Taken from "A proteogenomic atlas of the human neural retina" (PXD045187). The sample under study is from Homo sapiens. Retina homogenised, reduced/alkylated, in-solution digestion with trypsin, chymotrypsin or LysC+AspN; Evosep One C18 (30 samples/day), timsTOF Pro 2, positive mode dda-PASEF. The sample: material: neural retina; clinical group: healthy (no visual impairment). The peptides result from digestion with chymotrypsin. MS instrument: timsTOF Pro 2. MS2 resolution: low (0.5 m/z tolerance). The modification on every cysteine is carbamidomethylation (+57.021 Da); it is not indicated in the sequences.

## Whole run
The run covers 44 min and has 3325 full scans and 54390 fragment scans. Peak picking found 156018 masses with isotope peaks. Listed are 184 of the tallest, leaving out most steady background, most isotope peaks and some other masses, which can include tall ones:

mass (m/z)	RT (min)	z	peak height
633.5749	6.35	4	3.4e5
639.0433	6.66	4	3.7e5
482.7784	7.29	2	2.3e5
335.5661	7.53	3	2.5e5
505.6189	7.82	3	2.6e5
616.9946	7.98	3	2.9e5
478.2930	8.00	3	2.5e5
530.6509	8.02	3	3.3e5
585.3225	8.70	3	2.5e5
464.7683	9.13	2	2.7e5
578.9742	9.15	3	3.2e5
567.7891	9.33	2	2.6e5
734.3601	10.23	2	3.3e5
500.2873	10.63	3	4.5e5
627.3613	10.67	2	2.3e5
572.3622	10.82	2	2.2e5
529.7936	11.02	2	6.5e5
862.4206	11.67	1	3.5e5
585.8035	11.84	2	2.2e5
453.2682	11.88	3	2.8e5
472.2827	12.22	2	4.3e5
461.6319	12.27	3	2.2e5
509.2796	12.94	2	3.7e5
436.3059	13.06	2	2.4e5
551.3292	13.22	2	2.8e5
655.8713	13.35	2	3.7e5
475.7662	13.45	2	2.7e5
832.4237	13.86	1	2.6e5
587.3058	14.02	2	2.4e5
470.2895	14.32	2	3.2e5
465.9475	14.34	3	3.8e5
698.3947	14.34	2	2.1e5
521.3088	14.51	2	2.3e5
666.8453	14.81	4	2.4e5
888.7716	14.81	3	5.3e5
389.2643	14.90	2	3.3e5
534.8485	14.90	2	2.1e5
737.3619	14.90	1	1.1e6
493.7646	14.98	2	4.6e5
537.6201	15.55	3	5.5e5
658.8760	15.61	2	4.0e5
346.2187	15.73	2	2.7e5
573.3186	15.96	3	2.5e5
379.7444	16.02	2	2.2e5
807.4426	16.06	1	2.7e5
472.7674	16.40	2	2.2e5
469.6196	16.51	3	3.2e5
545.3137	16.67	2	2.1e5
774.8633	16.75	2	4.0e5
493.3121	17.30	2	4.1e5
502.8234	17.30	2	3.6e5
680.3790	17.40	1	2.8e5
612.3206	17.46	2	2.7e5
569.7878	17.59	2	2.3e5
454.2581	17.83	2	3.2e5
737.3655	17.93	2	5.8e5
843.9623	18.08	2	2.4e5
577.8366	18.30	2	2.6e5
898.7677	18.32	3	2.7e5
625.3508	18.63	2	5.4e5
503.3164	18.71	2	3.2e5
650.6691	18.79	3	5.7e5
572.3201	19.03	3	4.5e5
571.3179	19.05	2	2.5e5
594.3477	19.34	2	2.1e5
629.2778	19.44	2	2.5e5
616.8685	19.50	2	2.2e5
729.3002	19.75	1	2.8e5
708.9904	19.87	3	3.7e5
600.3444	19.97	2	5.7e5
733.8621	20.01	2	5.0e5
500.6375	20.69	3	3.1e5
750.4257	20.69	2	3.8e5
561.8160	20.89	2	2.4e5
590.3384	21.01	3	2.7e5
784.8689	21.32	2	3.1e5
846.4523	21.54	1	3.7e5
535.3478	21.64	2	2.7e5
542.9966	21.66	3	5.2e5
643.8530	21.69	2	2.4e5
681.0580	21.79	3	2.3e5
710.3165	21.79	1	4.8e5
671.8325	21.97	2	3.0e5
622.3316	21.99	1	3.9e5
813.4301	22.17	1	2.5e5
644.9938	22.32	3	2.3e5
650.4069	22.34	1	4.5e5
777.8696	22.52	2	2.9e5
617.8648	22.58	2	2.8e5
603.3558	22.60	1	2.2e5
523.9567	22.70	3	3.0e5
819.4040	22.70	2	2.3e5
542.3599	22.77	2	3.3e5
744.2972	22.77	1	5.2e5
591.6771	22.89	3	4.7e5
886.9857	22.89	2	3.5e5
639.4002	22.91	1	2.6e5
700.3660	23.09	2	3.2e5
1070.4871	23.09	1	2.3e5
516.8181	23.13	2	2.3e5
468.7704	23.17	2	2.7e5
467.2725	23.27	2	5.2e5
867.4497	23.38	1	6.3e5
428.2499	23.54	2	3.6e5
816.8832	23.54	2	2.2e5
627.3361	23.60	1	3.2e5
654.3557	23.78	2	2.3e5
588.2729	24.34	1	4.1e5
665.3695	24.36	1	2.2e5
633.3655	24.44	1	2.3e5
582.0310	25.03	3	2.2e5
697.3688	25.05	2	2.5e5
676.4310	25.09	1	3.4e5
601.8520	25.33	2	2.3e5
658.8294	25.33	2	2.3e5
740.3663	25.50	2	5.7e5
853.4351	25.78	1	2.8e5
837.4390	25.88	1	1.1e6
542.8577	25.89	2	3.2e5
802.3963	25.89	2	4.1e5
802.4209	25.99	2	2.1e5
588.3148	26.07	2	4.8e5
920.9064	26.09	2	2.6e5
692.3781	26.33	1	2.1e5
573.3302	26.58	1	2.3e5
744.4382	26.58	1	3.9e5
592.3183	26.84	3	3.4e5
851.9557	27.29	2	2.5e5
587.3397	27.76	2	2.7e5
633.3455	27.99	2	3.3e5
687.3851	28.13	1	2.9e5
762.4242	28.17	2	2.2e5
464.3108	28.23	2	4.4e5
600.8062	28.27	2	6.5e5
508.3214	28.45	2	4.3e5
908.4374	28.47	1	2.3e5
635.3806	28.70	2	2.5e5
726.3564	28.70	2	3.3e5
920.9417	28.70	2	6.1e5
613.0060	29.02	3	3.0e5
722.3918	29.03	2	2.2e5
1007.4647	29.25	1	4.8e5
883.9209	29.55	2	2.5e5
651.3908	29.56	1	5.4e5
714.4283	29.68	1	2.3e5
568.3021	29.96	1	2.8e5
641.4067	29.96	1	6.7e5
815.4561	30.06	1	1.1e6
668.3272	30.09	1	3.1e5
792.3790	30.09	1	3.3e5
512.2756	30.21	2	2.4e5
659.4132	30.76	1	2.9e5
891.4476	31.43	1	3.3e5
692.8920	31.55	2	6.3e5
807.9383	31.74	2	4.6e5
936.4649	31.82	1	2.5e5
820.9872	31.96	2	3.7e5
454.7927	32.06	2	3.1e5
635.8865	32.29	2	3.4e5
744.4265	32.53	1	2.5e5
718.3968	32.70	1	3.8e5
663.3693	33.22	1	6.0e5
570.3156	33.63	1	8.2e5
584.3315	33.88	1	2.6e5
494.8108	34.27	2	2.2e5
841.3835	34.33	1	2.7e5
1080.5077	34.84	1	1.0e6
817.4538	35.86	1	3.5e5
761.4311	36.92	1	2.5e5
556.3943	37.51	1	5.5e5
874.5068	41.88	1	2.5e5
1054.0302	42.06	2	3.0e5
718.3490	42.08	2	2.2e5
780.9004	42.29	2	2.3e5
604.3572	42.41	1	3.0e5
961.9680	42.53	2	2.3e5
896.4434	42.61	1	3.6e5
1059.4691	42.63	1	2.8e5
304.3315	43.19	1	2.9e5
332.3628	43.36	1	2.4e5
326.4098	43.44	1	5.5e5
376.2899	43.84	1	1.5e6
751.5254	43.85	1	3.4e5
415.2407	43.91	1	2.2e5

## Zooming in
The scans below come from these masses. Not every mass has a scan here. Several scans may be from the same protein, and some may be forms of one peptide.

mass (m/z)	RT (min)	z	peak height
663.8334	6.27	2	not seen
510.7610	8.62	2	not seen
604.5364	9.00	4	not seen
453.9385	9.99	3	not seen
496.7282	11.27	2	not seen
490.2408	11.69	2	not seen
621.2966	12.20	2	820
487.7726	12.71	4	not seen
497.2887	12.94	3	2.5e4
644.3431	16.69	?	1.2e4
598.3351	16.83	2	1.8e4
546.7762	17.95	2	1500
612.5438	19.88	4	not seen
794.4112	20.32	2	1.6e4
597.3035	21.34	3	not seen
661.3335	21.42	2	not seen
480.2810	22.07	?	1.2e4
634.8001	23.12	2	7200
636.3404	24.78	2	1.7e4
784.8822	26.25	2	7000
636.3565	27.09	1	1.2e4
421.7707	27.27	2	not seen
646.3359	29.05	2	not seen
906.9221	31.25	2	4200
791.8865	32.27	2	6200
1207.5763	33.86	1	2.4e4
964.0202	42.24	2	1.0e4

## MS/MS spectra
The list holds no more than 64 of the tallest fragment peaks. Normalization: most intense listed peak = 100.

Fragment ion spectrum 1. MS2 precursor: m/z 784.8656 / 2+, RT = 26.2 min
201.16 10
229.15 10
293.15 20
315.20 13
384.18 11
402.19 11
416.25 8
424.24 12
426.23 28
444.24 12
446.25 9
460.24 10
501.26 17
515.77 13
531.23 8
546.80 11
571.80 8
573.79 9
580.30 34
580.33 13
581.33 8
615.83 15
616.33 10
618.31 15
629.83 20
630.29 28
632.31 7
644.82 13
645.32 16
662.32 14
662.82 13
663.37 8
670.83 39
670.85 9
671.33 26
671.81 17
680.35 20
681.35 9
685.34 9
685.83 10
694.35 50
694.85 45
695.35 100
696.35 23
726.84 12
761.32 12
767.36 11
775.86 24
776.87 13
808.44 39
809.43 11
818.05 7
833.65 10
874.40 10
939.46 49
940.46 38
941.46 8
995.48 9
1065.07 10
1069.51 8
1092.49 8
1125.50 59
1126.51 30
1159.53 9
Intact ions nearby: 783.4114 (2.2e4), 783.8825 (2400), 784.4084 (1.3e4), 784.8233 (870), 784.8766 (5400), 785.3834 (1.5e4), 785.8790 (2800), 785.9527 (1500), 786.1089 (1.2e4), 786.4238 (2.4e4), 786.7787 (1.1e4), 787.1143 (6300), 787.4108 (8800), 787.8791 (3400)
What each peak is:
695.35 y5
1125.50 y9
694.35 b12(2+)
939.46 y7
808.44 y6
670.83 y11(2+)
580.30 y4
1126.51 y9 M+1
426.23 b4-H2O
630.29 b6
775.86 prec-H2O(2+)
696.35 y5 M+1
629.83 b11(2+)
293.15 y2-H2O
501.26 b5
444.24 b4
761.32 b7
424.24 y3
809.43 y6 M+1
229.15 b2
874.40 b8
201.16 a2
416.25 a4
Best match: VESQGEMIDRIEY [almost certain]

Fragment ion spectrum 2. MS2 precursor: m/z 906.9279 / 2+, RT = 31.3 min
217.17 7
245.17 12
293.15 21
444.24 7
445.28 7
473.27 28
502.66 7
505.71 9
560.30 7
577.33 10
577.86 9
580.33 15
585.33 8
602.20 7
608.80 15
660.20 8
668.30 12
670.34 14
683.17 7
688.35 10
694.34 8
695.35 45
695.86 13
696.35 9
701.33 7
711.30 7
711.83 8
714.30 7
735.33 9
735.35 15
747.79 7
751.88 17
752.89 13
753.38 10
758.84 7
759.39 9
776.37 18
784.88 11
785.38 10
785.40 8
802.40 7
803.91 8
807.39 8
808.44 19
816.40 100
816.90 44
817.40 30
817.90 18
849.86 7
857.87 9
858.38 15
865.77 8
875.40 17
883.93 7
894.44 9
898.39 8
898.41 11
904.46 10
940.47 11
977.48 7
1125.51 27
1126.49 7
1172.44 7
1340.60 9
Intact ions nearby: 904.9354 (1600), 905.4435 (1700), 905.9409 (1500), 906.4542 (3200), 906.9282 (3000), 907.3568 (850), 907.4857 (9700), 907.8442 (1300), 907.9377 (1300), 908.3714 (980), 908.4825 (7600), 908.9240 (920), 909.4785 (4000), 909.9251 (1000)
Relative to scan 1, the neutral mass is about 244.12 Da heavier. The peaks in common include that scan's y4, y5, y6 and y9. Moved by the same mass, divided by the ion's charge: that scan's b2 to 473.27 (b4 here), b4 to 688.35 (b6 here), b11(2+) to 751.88 (b13(2+) here), b12(2+) to 816.40 (b14(2+) here).
What each peak is:
816.40 b14(2+)
695.35 y5
473.27 b4
1125.51 y9
293.15 y2-H2O
808.44 y6
751.88 b13(2+)
735.35 y12(2+)
580.33 y4
670.34 b6-H2O
245.17 b2
784.88 y13(2+)
688.35 b6
1340.60 y11
560.30 b5
1126.49 y9 M+1
217.17 a2
977.48 a9
Best match: MLVESQGEMIDRIEY [almost certain]

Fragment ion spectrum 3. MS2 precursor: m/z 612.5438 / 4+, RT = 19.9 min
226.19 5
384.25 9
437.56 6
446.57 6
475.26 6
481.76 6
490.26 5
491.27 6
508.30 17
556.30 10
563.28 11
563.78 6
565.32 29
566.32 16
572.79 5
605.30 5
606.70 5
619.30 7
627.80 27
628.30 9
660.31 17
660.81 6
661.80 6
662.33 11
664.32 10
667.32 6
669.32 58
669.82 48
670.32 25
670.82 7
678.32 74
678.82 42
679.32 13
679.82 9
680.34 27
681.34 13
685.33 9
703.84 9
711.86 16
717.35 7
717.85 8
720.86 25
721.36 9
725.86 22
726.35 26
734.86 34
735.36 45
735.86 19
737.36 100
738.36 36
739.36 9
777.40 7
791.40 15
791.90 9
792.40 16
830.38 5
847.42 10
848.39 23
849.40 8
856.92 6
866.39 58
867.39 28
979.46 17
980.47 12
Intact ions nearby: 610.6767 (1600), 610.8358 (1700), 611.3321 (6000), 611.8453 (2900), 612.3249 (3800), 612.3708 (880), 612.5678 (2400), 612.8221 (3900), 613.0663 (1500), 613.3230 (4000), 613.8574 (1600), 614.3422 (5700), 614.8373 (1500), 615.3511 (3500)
What each peak is:
737.36 y7
678.32 b11(2+)
866.39 y8
669.32 b11-H2O(2+)
738.36 y7 M+1
734.86 b12(2+)
565.32 y5
867.39 y8 M+1
627.80 b10(2+)
680.34 y6
848.39 b7-NH3 or y8-H2O
725.86 b12-H2O(2+)
508.30 y4
979.46 y9
711.86 y13(2+)
791.40 b13(2+)
681.34 y6 M+1
980.47 y9 M+1
662.33 y6-H2O
661.80 y12(2+)
563.78 b9(2+)
491.27 y4-NH3
226.19 b2-H2O
Best match: ENENKIHCTQTLLEGDGPKTY [almost certain]

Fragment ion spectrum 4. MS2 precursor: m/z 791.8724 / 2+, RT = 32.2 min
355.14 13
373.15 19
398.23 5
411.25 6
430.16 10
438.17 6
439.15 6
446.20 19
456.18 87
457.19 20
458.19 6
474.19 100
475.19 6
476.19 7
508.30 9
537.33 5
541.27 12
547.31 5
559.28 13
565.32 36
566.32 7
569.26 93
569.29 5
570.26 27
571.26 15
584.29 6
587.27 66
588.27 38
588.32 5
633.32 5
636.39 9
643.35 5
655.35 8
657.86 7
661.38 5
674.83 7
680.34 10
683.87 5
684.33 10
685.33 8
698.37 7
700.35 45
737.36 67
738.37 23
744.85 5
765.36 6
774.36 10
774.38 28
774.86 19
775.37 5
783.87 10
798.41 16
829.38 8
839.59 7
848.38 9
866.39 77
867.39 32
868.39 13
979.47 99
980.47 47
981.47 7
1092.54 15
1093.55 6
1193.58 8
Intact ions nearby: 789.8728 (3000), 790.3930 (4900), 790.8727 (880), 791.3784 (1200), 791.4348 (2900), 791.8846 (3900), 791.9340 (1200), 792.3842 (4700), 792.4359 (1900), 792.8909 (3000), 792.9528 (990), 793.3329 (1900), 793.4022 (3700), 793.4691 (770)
Against scan 3, the neutral mass is about 864.42 Da lighter. Recurring here: that scan's y4, y5, y6, y7, y8, y9 and y12(2+).
What each peak is:
474.19 b4-NH3
979.47 y9
866.39 y8
737.36 y7
587.27 b5-NH3
980.47 y9 M+1
700.35 b6-NH3
565.32 y5
867.39 y8 M+1
738.37 y7 M+1
373.15 b3-NH3
1092.54 y10
680.34 y6
508.30 y4
848.38 y8-H2O
829.38 b7-NH3
1193.58 y11
566.32 y5 M+1
411.25 y3
475.19 b4-NH3 M+1
1093.55 y10 M+1
547.31 y5-H2O
661.38 y12(2+)
Best match: CTQTLLEGDGPKTY [almost certain]

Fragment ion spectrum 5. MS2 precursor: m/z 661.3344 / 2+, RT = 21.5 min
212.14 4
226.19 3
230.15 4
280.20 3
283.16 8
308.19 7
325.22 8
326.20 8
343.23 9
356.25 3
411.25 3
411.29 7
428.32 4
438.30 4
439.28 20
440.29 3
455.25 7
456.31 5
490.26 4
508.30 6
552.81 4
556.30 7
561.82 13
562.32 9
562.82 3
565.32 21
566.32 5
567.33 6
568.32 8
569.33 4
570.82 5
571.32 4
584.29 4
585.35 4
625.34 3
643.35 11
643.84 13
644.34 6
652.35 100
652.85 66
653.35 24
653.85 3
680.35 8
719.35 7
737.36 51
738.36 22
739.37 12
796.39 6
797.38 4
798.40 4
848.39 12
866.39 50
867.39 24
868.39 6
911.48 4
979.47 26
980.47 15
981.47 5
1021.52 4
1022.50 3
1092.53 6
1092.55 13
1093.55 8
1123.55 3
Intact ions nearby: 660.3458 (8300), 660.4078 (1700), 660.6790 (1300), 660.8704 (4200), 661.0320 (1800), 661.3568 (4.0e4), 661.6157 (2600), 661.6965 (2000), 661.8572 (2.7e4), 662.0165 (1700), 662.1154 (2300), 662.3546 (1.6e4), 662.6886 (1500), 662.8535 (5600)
Against scan 4, the neutral mass is about 261.08 Da lighter. Recurring here: that scan's y3, y4, y5, y6, y7, y8, y9 and y10.
What each peak is:
652.35 prec-H2O(2+)
737.36 y7
866.39 y8
979.47 y9
867.39 y8 M+1
738.36 y7 M+1
565.32 y5
439.28 b4-NH3
980.47 y9 M+1
1092.55 y10
848.39 y8-H2O
343.23 b3
1093.55 y10 M+1
283.16 y2
325.22 b3-H2O
568.32 b5-NH3
680.35 y6
719.35 y7-H2O
411.29 y3
567.33 b5-H2O
796.39 b8-H2O
508.30 y4
566.32 y5 M+1
456.31 b4
911.48 b9
585.35 b5
212.14 b2-H2O
230.15 b2
569.33 b5-NH3 M+1
1021.52 b10-H2O
438.30 b4-H2O
428.32 a4
1123.55 b11-NH3
440.29 b4-NH3 M+1
625.34 b6-NH3
Best match: QTLLEGDGPKTY [almost certain]

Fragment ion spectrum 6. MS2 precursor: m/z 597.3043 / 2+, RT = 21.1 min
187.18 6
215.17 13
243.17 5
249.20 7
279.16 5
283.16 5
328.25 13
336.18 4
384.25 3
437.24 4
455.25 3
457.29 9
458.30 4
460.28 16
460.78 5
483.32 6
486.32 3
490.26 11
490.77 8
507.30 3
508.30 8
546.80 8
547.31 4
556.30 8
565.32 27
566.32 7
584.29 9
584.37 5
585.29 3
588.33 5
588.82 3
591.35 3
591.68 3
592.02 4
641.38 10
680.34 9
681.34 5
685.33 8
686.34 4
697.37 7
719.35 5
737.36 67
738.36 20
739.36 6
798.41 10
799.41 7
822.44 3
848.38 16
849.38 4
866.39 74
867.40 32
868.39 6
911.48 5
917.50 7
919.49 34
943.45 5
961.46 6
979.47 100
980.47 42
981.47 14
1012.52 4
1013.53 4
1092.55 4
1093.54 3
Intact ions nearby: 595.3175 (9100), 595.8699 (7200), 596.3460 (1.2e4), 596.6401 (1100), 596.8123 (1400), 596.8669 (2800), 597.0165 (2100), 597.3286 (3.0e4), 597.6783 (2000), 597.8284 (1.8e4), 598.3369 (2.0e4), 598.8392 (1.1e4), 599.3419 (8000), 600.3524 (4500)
Relative to scan 5, this peptide measures about 128.06 Da lighter. The peaks in common include that scan's y2, y4, y5, y6, y7, y8, y9 and y10. Moved by the same mass: that scan's b3 to 215.17 (b2 here), b4 to 328.25 (b3 here), b5 to 457.29 (b4 here).
What each peak is:
979.47 y9
866.39 y8
737.36 y7
980.47 y9 M+1
867.40 y8 M+1
565.32 y5
738.36 y7 M+1
848.38 y8-H2O
328.25 b3
215.17 b2
490.26 y4-H2O or y9(2+)
680.34 y6
457.29 b4
508.30 y4
546.80 y10(2+)
566.32 y5 M+1
961.46 y9-H2O
187.18 a2
283.16 y2
681.34 y6 M+1
719.35 y7-H2O
911.48 b9
588.33 prec-H2O(2+)
686.34 b7
1092.55 y10
547.31 y5-H2O
1012.52 b10
458.30 b4 M+1
486.32 a5
1093.54 y10 M+1
Best match: TLLEGDGPKTY [almost certain]

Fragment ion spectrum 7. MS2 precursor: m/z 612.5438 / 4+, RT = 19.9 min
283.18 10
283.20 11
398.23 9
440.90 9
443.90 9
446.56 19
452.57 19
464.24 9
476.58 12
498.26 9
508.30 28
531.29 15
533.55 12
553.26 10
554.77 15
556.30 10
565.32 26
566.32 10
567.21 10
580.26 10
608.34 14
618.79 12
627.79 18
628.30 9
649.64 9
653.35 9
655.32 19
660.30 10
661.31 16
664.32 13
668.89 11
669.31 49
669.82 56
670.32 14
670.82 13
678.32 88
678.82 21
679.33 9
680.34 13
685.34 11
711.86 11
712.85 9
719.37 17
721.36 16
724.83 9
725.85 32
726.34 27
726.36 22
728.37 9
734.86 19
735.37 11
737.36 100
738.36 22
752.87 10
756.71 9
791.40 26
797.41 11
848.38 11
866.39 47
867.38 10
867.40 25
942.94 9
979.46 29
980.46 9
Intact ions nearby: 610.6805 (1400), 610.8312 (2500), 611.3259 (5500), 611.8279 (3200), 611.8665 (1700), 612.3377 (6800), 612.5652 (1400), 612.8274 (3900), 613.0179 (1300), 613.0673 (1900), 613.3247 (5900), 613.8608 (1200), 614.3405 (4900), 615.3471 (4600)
Same precursor as scan 3 and at about the same time. Shared peaks include scan 3's y4, y5, y6, y7, y8, y9, y12(2+) and y13(2+).
What each peak is:
737.36 y7
678.32 b11(2+)
669.31 b11-H2O(2+)
866.39 y8
725.85 b12-H2O(2+)
979.46 y9
508.30 y4
791.40 b13(2+)
565.32 y5
738.36 y7 M+1
734.86 b12(2+)
627.79 b10(2+)
719.37 y7-H2O
661.31 y12(2+)
680.34 y6
711.86 y13(2+)
848.38 b7-NH3 or y8-H2O
566.32 y5 M+1
283.18 y2
867.38 y8 M+1
980.46 y9 M+1
728.37 b6
Best match: ENENKIHCTQTLLEGDGPKTY [almost certain]

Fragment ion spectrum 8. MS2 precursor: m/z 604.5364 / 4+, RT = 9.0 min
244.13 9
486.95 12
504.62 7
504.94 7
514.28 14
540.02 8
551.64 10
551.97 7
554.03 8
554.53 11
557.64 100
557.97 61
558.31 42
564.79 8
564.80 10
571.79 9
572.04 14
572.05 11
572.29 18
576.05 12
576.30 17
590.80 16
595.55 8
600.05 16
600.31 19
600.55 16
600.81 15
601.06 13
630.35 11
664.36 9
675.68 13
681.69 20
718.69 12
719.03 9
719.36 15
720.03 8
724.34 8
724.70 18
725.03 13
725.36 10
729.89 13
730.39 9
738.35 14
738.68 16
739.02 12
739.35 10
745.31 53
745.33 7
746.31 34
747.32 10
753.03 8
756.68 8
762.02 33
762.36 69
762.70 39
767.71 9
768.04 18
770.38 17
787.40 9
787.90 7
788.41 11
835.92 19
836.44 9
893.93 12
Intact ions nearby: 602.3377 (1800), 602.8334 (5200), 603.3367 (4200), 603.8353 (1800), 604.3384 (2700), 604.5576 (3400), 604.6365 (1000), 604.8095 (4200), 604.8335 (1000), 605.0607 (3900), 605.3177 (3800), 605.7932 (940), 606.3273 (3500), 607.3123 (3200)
What each peak is:
557.64 y14(3+) or b15(3+)
745.31 y6 or b7
762.02 b20(3+) or y19-H2O(3+)
600.31 prec-H2O(4+)
835.92 y14(2+) or b15(2+)
729.89 y12(2+)
630.35 b6 or y10(2+)
244.13 b3
787.40 y13(2+)
Best match: GGEEEKDPDAQKKEEERQEAL [almost certain]

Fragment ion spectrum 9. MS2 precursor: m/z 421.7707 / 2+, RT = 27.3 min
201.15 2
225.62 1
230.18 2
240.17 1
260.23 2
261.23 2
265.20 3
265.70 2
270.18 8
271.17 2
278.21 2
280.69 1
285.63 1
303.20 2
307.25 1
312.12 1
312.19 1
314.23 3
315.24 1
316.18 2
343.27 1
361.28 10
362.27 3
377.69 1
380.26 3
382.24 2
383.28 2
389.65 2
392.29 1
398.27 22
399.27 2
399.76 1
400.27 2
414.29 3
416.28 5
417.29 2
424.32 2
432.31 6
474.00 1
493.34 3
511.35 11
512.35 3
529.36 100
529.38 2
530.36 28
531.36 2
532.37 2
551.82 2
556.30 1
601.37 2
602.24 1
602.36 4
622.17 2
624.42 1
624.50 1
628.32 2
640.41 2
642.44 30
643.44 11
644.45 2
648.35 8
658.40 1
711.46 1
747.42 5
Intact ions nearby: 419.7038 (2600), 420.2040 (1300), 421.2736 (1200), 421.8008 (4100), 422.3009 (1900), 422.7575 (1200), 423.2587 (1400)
What each peak is:
529.36 y5
642.44 y6
511.35 y5-H2O
643.44 y6 M+1
361.28 y3
432.31 y4
314.23 b3
265.20 y5(2+)
362.27 y3 M+1
414.29 y4-H2O
260.23 y2
Best match: SLLPATKL [almost certain]

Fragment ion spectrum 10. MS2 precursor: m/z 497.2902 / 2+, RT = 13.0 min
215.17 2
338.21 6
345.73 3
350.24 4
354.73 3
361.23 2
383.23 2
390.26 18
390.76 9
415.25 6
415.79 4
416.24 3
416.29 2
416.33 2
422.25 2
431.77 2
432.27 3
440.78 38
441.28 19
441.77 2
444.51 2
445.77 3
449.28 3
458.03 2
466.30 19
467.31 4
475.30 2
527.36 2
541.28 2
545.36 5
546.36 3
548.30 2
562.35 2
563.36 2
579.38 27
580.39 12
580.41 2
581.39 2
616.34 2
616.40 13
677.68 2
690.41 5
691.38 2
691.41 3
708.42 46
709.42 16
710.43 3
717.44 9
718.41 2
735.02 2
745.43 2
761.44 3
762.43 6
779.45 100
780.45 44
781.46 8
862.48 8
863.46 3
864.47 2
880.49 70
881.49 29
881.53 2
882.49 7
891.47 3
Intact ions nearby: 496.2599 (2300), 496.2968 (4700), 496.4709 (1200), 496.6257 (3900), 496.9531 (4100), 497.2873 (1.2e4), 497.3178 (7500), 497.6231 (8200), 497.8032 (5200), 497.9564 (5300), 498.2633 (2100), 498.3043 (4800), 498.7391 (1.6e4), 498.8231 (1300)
What each peak is:
779.45 y6
880.49 y7
708.42 y5
780.45 y6 M+1
440.78 y7(2+)
881.49 y7 M+1
579.38 y4
466.30 y3
390.26 y6(2+)
709.42 y5 M+1
580.39 y4 M+1
862.48 y7-H2O
338.21 y2
762.43 y6-NH3
415.25 b4
690.41 y5-H2O
467.31 y3 M+1
449.28 y3-NH3
761.44 y6-H2O
354.73 y5(2+)
215.17 b2
Best match: ITAEIKRY [almost certain]

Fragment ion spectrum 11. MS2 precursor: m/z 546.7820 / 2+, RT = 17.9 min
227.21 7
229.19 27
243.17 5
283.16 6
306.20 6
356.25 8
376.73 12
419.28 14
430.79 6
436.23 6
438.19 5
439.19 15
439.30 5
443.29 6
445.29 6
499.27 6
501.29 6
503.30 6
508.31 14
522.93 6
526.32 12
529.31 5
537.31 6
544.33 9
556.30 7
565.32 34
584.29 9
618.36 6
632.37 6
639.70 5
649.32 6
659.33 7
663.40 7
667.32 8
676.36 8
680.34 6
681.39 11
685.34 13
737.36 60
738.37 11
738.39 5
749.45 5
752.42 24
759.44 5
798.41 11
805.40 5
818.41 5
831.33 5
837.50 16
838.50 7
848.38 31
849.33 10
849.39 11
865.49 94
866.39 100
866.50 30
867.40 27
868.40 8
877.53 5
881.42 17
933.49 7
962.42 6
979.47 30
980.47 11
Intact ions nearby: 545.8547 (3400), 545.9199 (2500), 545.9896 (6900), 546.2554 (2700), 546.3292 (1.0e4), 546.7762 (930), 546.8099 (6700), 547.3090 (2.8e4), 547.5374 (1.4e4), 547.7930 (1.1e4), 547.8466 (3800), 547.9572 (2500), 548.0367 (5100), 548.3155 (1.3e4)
Relative to scan 6, the neutral mass is about 101.04 Da lighter. Shared peaks include that scan's y2, y4, y5, y6, y7, y8 and y9. Shifted by that mass: that scan's b3 to 227.21 (b2 here), b4 to 356.25 (b3 here).
What each peak is:
866.39 y8
737.36 y7
565.32 y5
979.47 y9
508.31 y4
980.47 y9 M+1
738.37 y7 M+1
356.25 b3
663.40 y6-NH3
227.21 b2
680.34 y6
962.42 y9-NH3
283.16 y2
Best match: LLEGDGPKTY [almost certain]

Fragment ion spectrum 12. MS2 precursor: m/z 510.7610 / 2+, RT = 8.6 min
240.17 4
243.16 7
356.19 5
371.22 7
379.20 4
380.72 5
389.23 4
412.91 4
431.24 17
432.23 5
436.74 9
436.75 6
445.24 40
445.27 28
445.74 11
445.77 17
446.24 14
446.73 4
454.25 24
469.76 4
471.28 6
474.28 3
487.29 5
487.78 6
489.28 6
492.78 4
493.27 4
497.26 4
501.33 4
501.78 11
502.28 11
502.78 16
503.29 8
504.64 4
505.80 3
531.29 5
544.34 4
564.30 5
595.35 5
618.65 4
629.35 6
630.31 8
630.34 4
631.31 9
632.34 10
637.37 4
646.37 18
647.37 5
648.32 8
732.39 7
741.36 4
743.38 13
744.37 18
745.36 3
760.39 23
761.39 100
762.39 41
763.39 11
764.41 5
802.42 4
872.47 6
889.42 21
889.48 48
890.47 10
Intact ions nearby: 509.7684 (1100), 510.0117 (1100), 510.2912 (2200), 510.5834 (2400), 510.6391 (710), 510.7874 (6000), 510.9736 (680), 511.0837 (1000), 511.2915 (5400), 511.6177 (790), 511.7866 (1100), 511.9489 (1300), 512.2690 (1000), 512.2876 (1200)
What each peak is:
761.39 y6
889.48 y7
762.39 y6 M+1
445.24 y7(2+) or b7(2+)
760.39 b6
744.37 y6-NH3
646.37 y5
743.38 b6-NH3 or y6-H2O
501.78 prec-H2O(2+)
890.47 y7 M+1
632.34 b5
371.22 y3-H2O
732.39 a6
629.35 y5-NH3
647.37 y5 M+1
531.29 b4
389.23 y3
745.36 y6-NH3 M+1
Best match: MKDRTQEL [almost certain]

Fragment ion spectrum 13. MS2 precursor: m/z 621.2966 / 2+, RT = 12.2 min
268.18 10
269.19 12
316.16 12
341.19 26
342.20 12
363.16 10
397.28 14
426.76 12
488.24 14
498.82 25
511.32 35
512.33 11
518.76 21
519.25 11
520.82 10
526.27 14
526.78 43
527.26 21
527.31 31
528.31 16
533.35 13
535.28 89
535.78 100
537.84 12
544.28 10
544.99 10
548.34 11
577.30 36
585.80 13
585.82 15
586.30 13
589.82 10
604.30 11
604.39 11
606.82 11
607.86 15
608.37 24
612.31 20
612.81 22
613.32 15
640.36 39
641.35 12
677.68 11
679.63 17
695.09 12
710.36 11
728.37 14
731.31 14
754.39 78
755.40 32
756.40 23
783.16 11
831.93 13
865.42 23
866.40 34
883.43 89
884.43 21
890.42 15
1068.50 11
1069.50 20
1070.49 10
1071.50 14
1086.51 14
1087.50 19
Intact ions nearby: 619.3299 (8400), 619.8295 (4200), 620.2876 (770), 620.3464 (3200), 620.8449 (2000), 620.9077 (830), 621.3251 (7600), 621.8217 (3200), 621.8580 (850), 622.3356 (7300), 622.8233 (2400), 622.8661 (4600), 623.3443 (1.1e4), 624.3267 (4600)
What each peak is:
535.28 y8(2+)
883.43 y7
754.39 y6
640.36 y5
511.32 y4
866.40 y7-NH3
755.40 y6 M+1
341.19 b3-H2O
865.42 y7-H2O
884.43 y7 M+1
612.31 prec-H2O(2+)
1069.50 y8
585.82 y9(2+)
488.24 b4
731.31 b6
397.28 y3
1086.51 b9
269.19 y2
641.35 y5 M+1
1068.50 b9-H2O
512.33 y4 M+1
1070.49 y8 M+1
Best match: ATWENENKIH [almost certain]

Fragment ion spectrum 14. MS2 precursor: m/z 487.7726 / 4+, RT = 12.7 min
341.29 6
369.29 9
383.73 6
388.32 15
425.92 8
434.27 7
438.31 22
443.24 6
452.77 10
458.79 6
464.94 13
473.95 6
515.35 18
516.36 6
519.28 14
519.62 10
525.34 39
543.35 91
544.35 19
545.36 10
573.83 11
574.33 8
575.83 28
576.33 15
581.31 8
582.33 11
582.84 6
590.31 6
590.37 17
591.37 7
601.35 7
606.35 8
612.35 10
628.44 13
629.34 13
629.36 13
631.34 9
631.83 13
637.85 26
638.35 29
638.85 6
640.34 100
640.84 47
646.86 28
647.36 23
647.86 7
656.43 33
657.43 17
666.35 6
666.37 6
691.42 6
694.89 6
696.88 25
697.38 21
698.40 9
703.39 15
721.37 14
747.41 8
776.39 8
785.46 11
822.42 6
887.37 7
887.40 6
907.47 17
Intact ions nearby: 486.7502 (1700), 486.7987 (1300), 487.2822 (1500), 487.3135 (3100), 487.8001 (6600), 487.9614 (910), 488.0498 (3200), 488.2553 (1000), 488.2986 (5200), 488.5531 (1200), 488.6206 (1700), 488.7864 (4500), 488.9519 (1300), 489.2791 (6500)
What each peak is:
543.35 b5
525.34 b5-H2O
656.43 b6
646.86 y11(2+)
438.31 b4-H2O
544.35 b5 M+1
907.47 y8
657.43 b6 M+1
590.37 y5
388.32 y3
703.39 y12(2+)
629.36 b11(2+)
628.44 a6
582.33 y10(2+)
785.46 b7
369.29 b3
591.37 y5 M+1
691.42 y6
341.29 a3
Best match: RVISSIEQKTDTSDKKL [almost certain]

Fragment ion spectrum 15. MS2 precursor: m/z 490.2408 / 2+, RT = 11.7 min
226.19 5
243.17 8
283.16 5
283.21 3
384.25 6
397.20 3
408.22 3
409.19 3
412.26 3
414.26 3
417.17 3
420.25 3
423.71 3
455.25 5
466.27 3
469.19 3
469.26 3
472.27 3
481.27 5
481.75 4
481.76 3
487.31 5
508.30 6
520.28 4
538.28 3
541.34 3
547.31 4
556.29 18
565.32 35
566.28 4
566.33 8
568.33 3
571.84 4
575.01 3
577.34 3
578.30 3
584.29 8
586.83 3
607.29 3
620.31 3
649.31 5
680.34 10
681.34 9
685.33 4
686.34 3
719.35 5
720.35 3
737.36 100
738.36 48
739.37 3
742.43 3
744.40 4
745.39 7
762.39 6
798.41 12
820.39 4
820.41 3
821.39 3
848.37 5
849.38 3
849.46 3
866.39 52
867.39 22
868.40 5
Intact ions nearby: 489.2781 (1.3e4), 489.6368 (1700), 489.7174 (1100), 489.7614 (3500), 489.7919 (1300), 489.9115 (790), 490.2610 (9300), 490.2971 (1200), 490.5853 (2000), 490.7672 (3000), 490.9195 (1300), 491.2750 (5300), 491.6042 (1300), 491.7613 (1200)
Against scan 11, the neutral mass is about 113.08 Da lighter. Recurring here: that scan's y4, y5, y6, y7 and y8. Shifted by that mass: scan 11's b3 to 243.17 (b2 here).
What each peak is:
737.36 y7
866.39 y8
738.36 y7 M+1
565.32 y5
867.39 y8 M+1
798.41 b8
680.34 y6
243.17 b2
508.30 y4
719.35 y7-H2O
848.37 y8-H2O
566.28 y5 M+1
547.31 y5-H2O
397.20 b4-H2O
472.27 b5
Best match: LEGDGPKTY [almost certain]

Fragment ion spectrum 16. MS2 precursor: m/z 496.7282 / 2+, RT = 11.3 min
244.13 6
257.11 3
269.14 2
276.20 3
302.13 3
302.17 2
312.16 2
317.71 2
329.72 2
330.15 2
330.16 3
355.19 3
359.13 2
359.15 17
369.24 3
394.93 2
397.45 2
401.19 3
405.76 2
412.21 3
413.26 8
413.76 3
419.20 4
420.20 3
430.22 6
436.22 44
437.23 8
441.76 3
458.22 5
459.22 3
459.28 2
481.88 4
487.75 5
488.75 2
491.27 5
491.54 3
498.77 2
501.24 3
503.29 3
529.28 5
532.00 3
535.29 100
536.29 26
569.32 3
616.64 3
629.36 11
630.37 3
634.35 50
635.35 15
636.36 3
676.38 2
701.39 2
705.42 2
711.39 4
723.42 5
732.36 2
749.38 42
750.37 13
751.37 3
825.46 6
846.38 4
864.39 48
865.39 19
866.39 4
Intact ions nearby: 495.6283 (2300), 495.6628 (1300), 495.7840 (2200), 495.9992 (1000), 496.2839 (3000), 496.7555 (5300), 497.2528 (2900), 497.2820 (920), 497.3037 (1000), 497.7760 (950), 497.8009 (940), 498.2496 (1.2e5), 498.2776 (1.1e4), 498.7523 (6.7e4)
What each peak is:
535.29 y4
634.35 y5
864.39 y7
436.22 y3
749.38 y6
536.29 y4 M+1
865.39 y7 M+1
359.15 b4
635.35 y5 M+1
750.37 y6 M+1
437.23 y3 M+1
244.13 b3
458.22 b5
419.20 y3-NH3
846.38 y7-H2O
276.20 y2
732.36 y6-NH3
Best match: GADDVVCTR [almost certain]

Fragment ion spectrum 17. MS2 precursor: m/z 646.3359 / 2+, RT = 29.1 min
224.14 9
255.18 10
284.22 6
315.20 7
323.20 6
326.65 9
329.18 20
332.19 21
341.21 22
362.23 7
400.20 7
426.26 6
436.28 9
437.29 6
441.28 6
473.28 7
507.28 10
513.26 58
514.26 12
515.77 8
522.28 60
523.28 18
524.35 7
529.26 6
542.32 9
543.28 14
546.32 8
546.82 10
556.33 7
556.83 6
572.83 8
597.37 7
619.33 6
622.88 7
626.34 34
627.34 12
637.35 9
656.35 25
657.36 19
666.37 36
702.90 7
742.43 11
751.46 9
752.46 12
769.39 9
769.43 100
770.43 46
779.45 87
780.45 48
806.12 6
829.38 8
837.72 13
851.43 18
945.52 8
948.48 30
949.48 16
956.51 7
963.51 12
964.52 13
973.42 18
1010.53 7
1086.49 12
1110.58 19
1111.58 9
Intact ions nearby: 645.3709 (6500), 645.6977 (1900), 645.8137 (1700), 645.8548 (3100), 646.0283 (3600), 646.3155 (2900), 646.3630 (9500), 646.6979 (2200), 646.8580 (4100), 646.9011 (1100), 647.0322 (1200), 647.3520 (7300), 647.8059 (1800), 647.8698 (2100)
What each peak is:
779.45 b8
513.26 y4
780.45 b8 M+1
666.37 b7
626.34 y5
948.48 y8
329.18 y2
1110.58 b11
851.43 y7
949.48 y8 M+1
963.51 b10
514.26 y4 M+1
627.34 y5 M+1
255.18 b3-H2O
1111.58 b11 M+1
637.35 prec-H2O(2+)
751.46 a8
945.52 b10-H2O
441.28 b5
Best match: GKSAPPQLPSFY [almost certain]

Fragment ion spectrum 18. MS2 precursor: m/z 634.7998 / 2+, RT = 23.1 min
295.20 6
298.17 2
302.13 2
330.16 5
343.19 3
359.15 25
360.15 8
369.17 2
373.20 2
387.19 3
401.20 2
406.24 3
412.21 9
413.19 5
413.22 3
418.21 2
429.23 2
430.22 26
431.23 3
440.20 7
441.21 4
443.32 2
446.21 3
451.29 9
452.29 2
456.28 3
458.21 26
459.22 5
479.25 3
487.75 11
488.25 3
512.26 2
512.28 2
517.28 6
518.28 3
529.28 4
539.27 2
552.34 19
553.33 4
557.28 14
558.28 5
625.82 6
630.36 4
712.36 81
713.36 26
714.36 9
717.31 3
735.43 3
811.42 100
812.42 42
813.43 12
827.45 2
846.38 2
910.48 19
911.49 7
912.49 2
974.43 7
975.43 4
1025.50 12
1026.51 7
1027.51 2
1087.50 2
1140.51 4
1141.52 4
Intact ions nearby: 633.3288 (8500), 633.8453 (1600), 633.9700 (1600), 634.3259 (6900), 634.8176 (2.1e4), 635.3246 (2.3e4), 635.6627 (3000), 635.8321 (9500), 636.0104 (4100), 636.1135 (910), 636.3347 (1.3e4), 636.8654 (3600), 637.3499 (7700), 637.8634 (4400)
Relative to scan 16, the neutral mass is about 276.14 Da heavier. Recurring here: scan 16's b4 and b5. Shifted by that mass: scan 16's y2 to 552.34 (y4 here), y3 to 712.36 (y5 here), y4 to 811.42 (y6 here), y5 to 910.48 (y7 here), y6 to 1025.50 (y8 here).
What each peak is:
811.42 y6
712.36 y5
812.42 y6 M+1
713.36 y5 M+1
458.21 b5
430.22 a5
359.15 b4
552.34 y4
910.48 y7
557.28 b6
1025.50 y8
487.75 b9(2+)
451.29 y3
360.15 b4 M+1
440.20 b5-H2O
1026.51 y8 M+1
974.43 b9
911.49 y7 M+1
625.82 prec-H2O(2+)
295.20 y2
459.22 b5 M+1
558.28 b6 M+1
1140.51 y9
975.43 b9 M+1
529.28 a6
1141.52 y9 M+1
553.33 y4 M+1
717.31 b7
406.24 y6(2+)
539.27 b6-H2O
1087.50 b10
452.29 y3 M+1
Best match: GADDVVCTRIY [almost certain]

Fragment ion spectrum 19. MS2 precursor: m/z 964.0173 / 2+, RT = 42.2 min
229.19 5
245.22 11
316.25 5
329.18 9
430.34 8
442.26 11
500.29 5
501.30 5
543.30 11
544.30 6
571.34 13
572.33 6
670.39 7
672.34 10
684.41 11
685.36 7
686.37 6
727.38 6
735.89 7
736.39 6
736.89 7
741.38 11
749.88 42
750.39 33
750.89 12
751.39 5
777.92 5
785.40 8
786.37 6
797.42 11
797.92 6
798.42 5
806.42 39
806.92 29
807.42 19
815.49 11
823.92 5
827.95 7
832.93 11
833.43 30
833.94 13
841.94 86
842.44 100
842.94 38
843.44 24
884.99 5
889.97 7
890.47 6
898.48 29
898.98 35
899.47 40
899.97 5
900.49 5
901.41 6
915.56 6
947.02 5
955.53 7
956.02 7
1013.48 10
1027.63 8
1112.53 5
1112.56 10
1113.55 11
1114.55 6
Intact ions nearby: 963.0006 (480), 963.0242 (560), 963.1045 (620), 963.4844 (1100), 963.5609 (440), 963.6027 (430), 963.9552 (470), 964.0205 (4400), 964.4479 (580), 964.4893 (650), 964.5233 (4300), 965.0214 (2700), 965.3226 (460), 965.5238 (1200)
What each peak is:
841.94 b15(2+)
749.88 b13(2+)
899.47 y16(2+)
806.42 b14(2+)
898.48 b16(2+)
571.34 y10(2+)
245.22 y2
815.49 y7
797.42 y7-H2O or b14-H2O(2+)
543.30 b5
442.26 b4
1013.48 b9
1112.56 b10
672.34 b6
329.18 b3
1027.63 y9
316.25 y3
Best match: EAQLTENNIVKEELALL [almost certain]

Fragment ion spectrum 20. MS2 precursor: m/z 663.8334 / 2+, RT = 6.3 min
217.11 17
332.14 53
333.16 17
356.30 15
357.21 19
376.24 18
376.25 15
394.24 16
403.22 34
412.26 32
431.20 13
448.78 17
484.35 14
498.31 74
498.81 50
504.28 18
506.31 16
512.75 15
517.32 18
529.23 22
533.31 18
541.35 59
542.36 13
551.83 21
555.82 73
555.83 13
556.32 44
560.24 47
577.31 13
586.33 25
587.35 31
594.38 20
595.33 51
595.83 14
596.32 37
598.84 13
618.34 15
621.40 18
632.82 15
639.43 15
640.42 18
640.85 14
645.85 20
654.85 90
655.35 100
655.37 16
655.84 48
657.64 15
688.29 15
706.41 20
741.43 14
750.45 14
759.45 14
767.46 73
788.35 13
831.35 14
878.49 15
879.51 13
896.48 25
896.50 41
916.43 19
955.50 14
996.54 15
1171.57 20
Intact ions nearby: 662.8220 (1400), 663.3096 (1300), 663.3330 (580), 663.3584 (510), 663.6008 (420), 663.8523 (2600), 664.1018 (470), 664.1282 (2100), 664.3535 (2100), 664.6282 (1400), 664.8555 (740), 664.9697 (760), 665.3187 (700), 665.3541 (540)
What each peak is:
654.85 prec-H2O(2+)
498.31 y8(2+)
767.46 y6
555.82 y9(2+)
332.14 b3
560.24 b5
896.50 y7
403.22 a4
412.26 y3
1171.57 b10
448.78 y7(2+)
217.11 b2
394.24 y3-H2O
878.49 y7-H2O
688.29 b6
639.43 y5
750.45 y6-NH3
431.20 b4
Best match: SEDVEQVKKQH [almost certain]

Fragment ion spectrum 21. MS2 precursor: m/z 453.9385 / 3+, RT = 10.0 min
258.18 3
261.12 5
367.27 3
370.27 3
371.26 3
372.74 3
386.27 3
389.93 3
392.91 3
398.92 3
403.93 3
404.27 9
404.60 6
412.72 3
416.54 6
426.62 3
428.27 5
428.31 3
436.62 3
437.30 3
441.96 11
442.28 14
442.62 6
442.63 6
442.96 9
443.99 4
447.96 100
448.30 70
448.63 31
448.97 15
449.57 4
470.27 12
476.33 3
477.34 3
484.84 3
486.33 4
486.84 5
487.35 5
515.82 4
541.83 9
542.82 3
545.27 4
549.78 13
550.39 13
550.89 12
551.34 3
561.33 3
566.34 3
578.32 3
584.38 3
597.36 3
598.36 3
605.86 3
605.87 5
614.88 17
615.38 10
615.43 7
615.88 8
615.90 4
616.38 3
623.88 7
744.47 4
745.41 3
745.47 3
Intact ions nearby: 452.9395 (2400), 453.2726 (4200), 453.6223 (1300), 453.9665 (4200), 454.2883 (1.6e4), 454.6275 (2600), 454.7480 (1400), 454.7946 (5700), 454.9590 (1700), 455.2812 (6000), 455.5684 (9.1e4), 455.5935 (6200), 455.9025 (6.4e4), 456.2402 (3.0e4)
What each peak is:
447.96 prec-H2O(3+)
614.88 b10(2+)
550.39 y9(2+)
470.27 y4-NH3 or b4-H2O
615.38 y5
261.12 b2
744.47 y6
Best match: EMKVKEKVQKL [almost certain]

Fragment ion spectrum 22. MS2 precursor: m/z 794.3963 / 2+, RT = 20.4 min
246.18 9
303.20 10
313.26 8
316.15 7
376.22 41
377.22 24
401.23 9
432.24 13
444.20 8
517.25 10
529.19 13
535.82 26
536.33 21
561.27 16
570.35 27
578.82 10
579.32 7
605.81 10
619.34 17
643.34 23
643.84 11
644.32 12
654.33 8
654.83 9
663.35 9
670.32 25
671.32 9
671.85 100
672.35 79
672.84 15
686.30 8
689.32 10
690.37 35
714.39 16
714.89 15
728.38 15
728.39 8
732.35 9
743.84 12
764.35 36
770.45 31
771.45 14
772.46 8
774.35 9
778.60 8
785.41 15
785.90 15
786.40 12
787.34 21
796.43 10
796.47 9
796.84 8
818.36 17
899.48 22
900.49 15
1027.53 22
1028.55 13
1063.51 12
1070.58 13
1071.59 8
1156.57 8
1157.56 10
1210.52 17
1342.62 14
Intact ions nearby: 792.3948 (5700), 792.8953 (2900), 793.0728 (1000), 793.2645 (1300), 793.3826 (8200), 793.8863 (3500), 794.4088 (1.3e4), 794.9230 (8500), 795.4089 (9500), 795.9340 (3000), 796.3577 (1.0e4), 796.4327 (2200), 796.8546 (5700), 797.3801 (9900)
What each peak is:
671.85 b12(2+)
770.45 b7
570.35 b5
643.34 b11(2+)
1027.53 b9
899.48 b8
818.36 y7
561.27 y5
728.38 b13(2+)
785.41 prec-H2O(2+)
900.49 b8 M+1
771.45 b7 M+1
1342.62 b12
432.24 y4
1028.55 b9 M+1
303.20 y3
689.32 y6
578.82 b10(2+)
246.18 y2
1156.57 b10
313.26 b3
Best match: KAIEQSIEQEEGLN [almost certain]

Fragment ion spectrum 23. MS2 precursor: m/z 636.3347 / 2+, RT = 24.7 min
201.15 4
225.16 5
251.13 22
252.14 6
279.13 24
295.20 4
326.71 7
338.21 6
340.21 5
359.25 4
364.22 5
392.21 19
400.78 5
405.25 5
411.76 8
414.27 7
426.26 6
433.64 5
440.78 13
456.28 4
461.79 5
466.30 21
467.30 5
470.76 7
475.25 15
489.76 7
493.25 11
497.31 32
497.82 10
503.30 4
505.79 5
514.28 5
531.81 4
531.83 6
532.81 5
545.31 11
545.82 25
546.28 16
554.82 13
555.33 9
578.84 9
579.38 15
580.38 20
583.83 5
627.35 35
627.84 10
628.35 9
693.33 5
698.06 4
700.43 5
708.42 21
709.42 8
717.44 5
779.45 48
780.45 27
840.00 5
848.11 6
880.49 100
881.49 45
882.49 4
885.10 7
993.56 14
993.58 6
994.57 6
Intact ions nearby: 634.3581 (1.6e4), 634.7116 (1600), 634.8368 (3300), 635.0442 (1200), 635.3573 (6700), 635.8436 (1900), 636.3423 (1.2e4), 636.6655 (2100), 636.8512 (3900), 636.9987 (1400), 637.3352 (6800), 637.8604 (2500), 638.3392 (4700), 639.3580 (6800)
Against scan 10, the neutral mass is about 278.09 Da heavier. Recurring here: that scan's y2, y3, y4, y5, y6, y7 and y7(2+). Shifted by that mass: that scan's b2 to 493.25 (b4 here), b4 to 693.33 (b6 here).
What each peak is:
880.49 y7
779.45 y6
881.49 y7 M+1
627.35 prec-H2O(2+)
497.31 y8(2+)
780.45 y6 M+1
545.82 b9(2+)
279.13 b2
251.13 a2
708.42 y5
466.30 y3
392.21 b3
546.28 b5-H2O
475.25 b4-H2O
579.38 y4
993.56 y8
440.78 y7(2+)
493.25 b4
578.84 y9(2+)
709.42 y5 M+1
338.21 y2
467.30 y3 M+1
364.22 a3
693.33 b6
Best match: DYITAEIKRY [almost certain]

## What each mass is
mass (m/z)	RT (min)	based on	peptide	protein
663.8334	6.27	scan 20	SEDVEQVKKQH	STX1B
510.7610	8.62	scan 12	MKDRTQEL	STX1B (or a close relative)
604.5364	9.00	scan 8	GGEEEKDPDAQKKEEERQEAL	CPLX2
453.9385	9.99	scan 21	EMKVKEKVQKL	SEPTIN7
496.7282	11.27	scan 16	GADDVVCTR	CRABP1
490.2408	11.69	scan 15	LEGDGPKTY	CRABP1
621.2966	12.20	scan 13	ATWENENKIH	CRABP1
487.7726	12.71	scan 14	RVISSIEQKTDTSDKKL	YWHAQ
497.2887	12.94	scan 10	ITAEIKRY	PFDN6 (or a close relative)
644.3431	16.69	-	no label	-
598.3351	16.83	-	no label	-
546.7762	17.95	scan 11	LLEGDGPKTY	CRABP1
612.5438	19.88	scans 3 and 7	ENENKIHCTQTLLEGDGPKTY	CRABP1
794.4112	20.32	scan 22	KAIEQSIEQEEGLN	STX1B
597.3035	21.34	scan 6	TLLEGDGPKTY	CRABP1
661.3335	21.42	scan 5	QTLLEGDGPKTY	CRABP1
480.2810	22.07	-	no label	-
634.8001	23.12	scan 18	GADDVVCTRIY	CRABP1
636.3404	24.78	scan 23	DYITAEIKRY	PFDN6
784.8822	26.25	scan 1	VESQGEMIDRIEY	STX1B (or a close relative)
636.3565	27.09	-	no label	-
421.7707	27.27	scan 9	SLLPATKL	ACAT1
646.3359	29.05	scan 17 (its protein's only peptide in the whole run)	GKSAPPQLPSFY	DDX42 (rests on one peptide)
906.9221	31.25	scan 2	MLVESQGEMIDRIEY	STX1B (or a close relative)
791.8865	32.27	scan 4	CTQTLLEGDGPKTY	CRABP1
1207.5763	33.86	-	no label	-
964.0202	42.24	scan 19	EAQLTENNIVKEELALL	PFDN6

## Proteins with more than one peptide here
- Scans 1, 2, 12, 20 and 22: 5 peptides of Syntaxin-1B (STX1B, P61266). These scans cover residues 1-8, 47-57, 93-106 and 220-234 of its 288 residues. 3 of the peptides could also come from a close relative.
- Scans 3, 4, 5, 6, 7, 11, 13, 15, 16 and 18: 9 peptides of Cellular retinoic acid-binding protein 1 (CRABP1, P29762). These scans cover residues 86-109 and 124-134 of its 137 residues.
- Scans 10, 19 and 23: 3 peptides of Prefoldin subunit 6 (PFDN6, O15212). These scans cover residues 34-50 and 81-90 of its 129 residues. 1 of the peptides could also come from a close relative.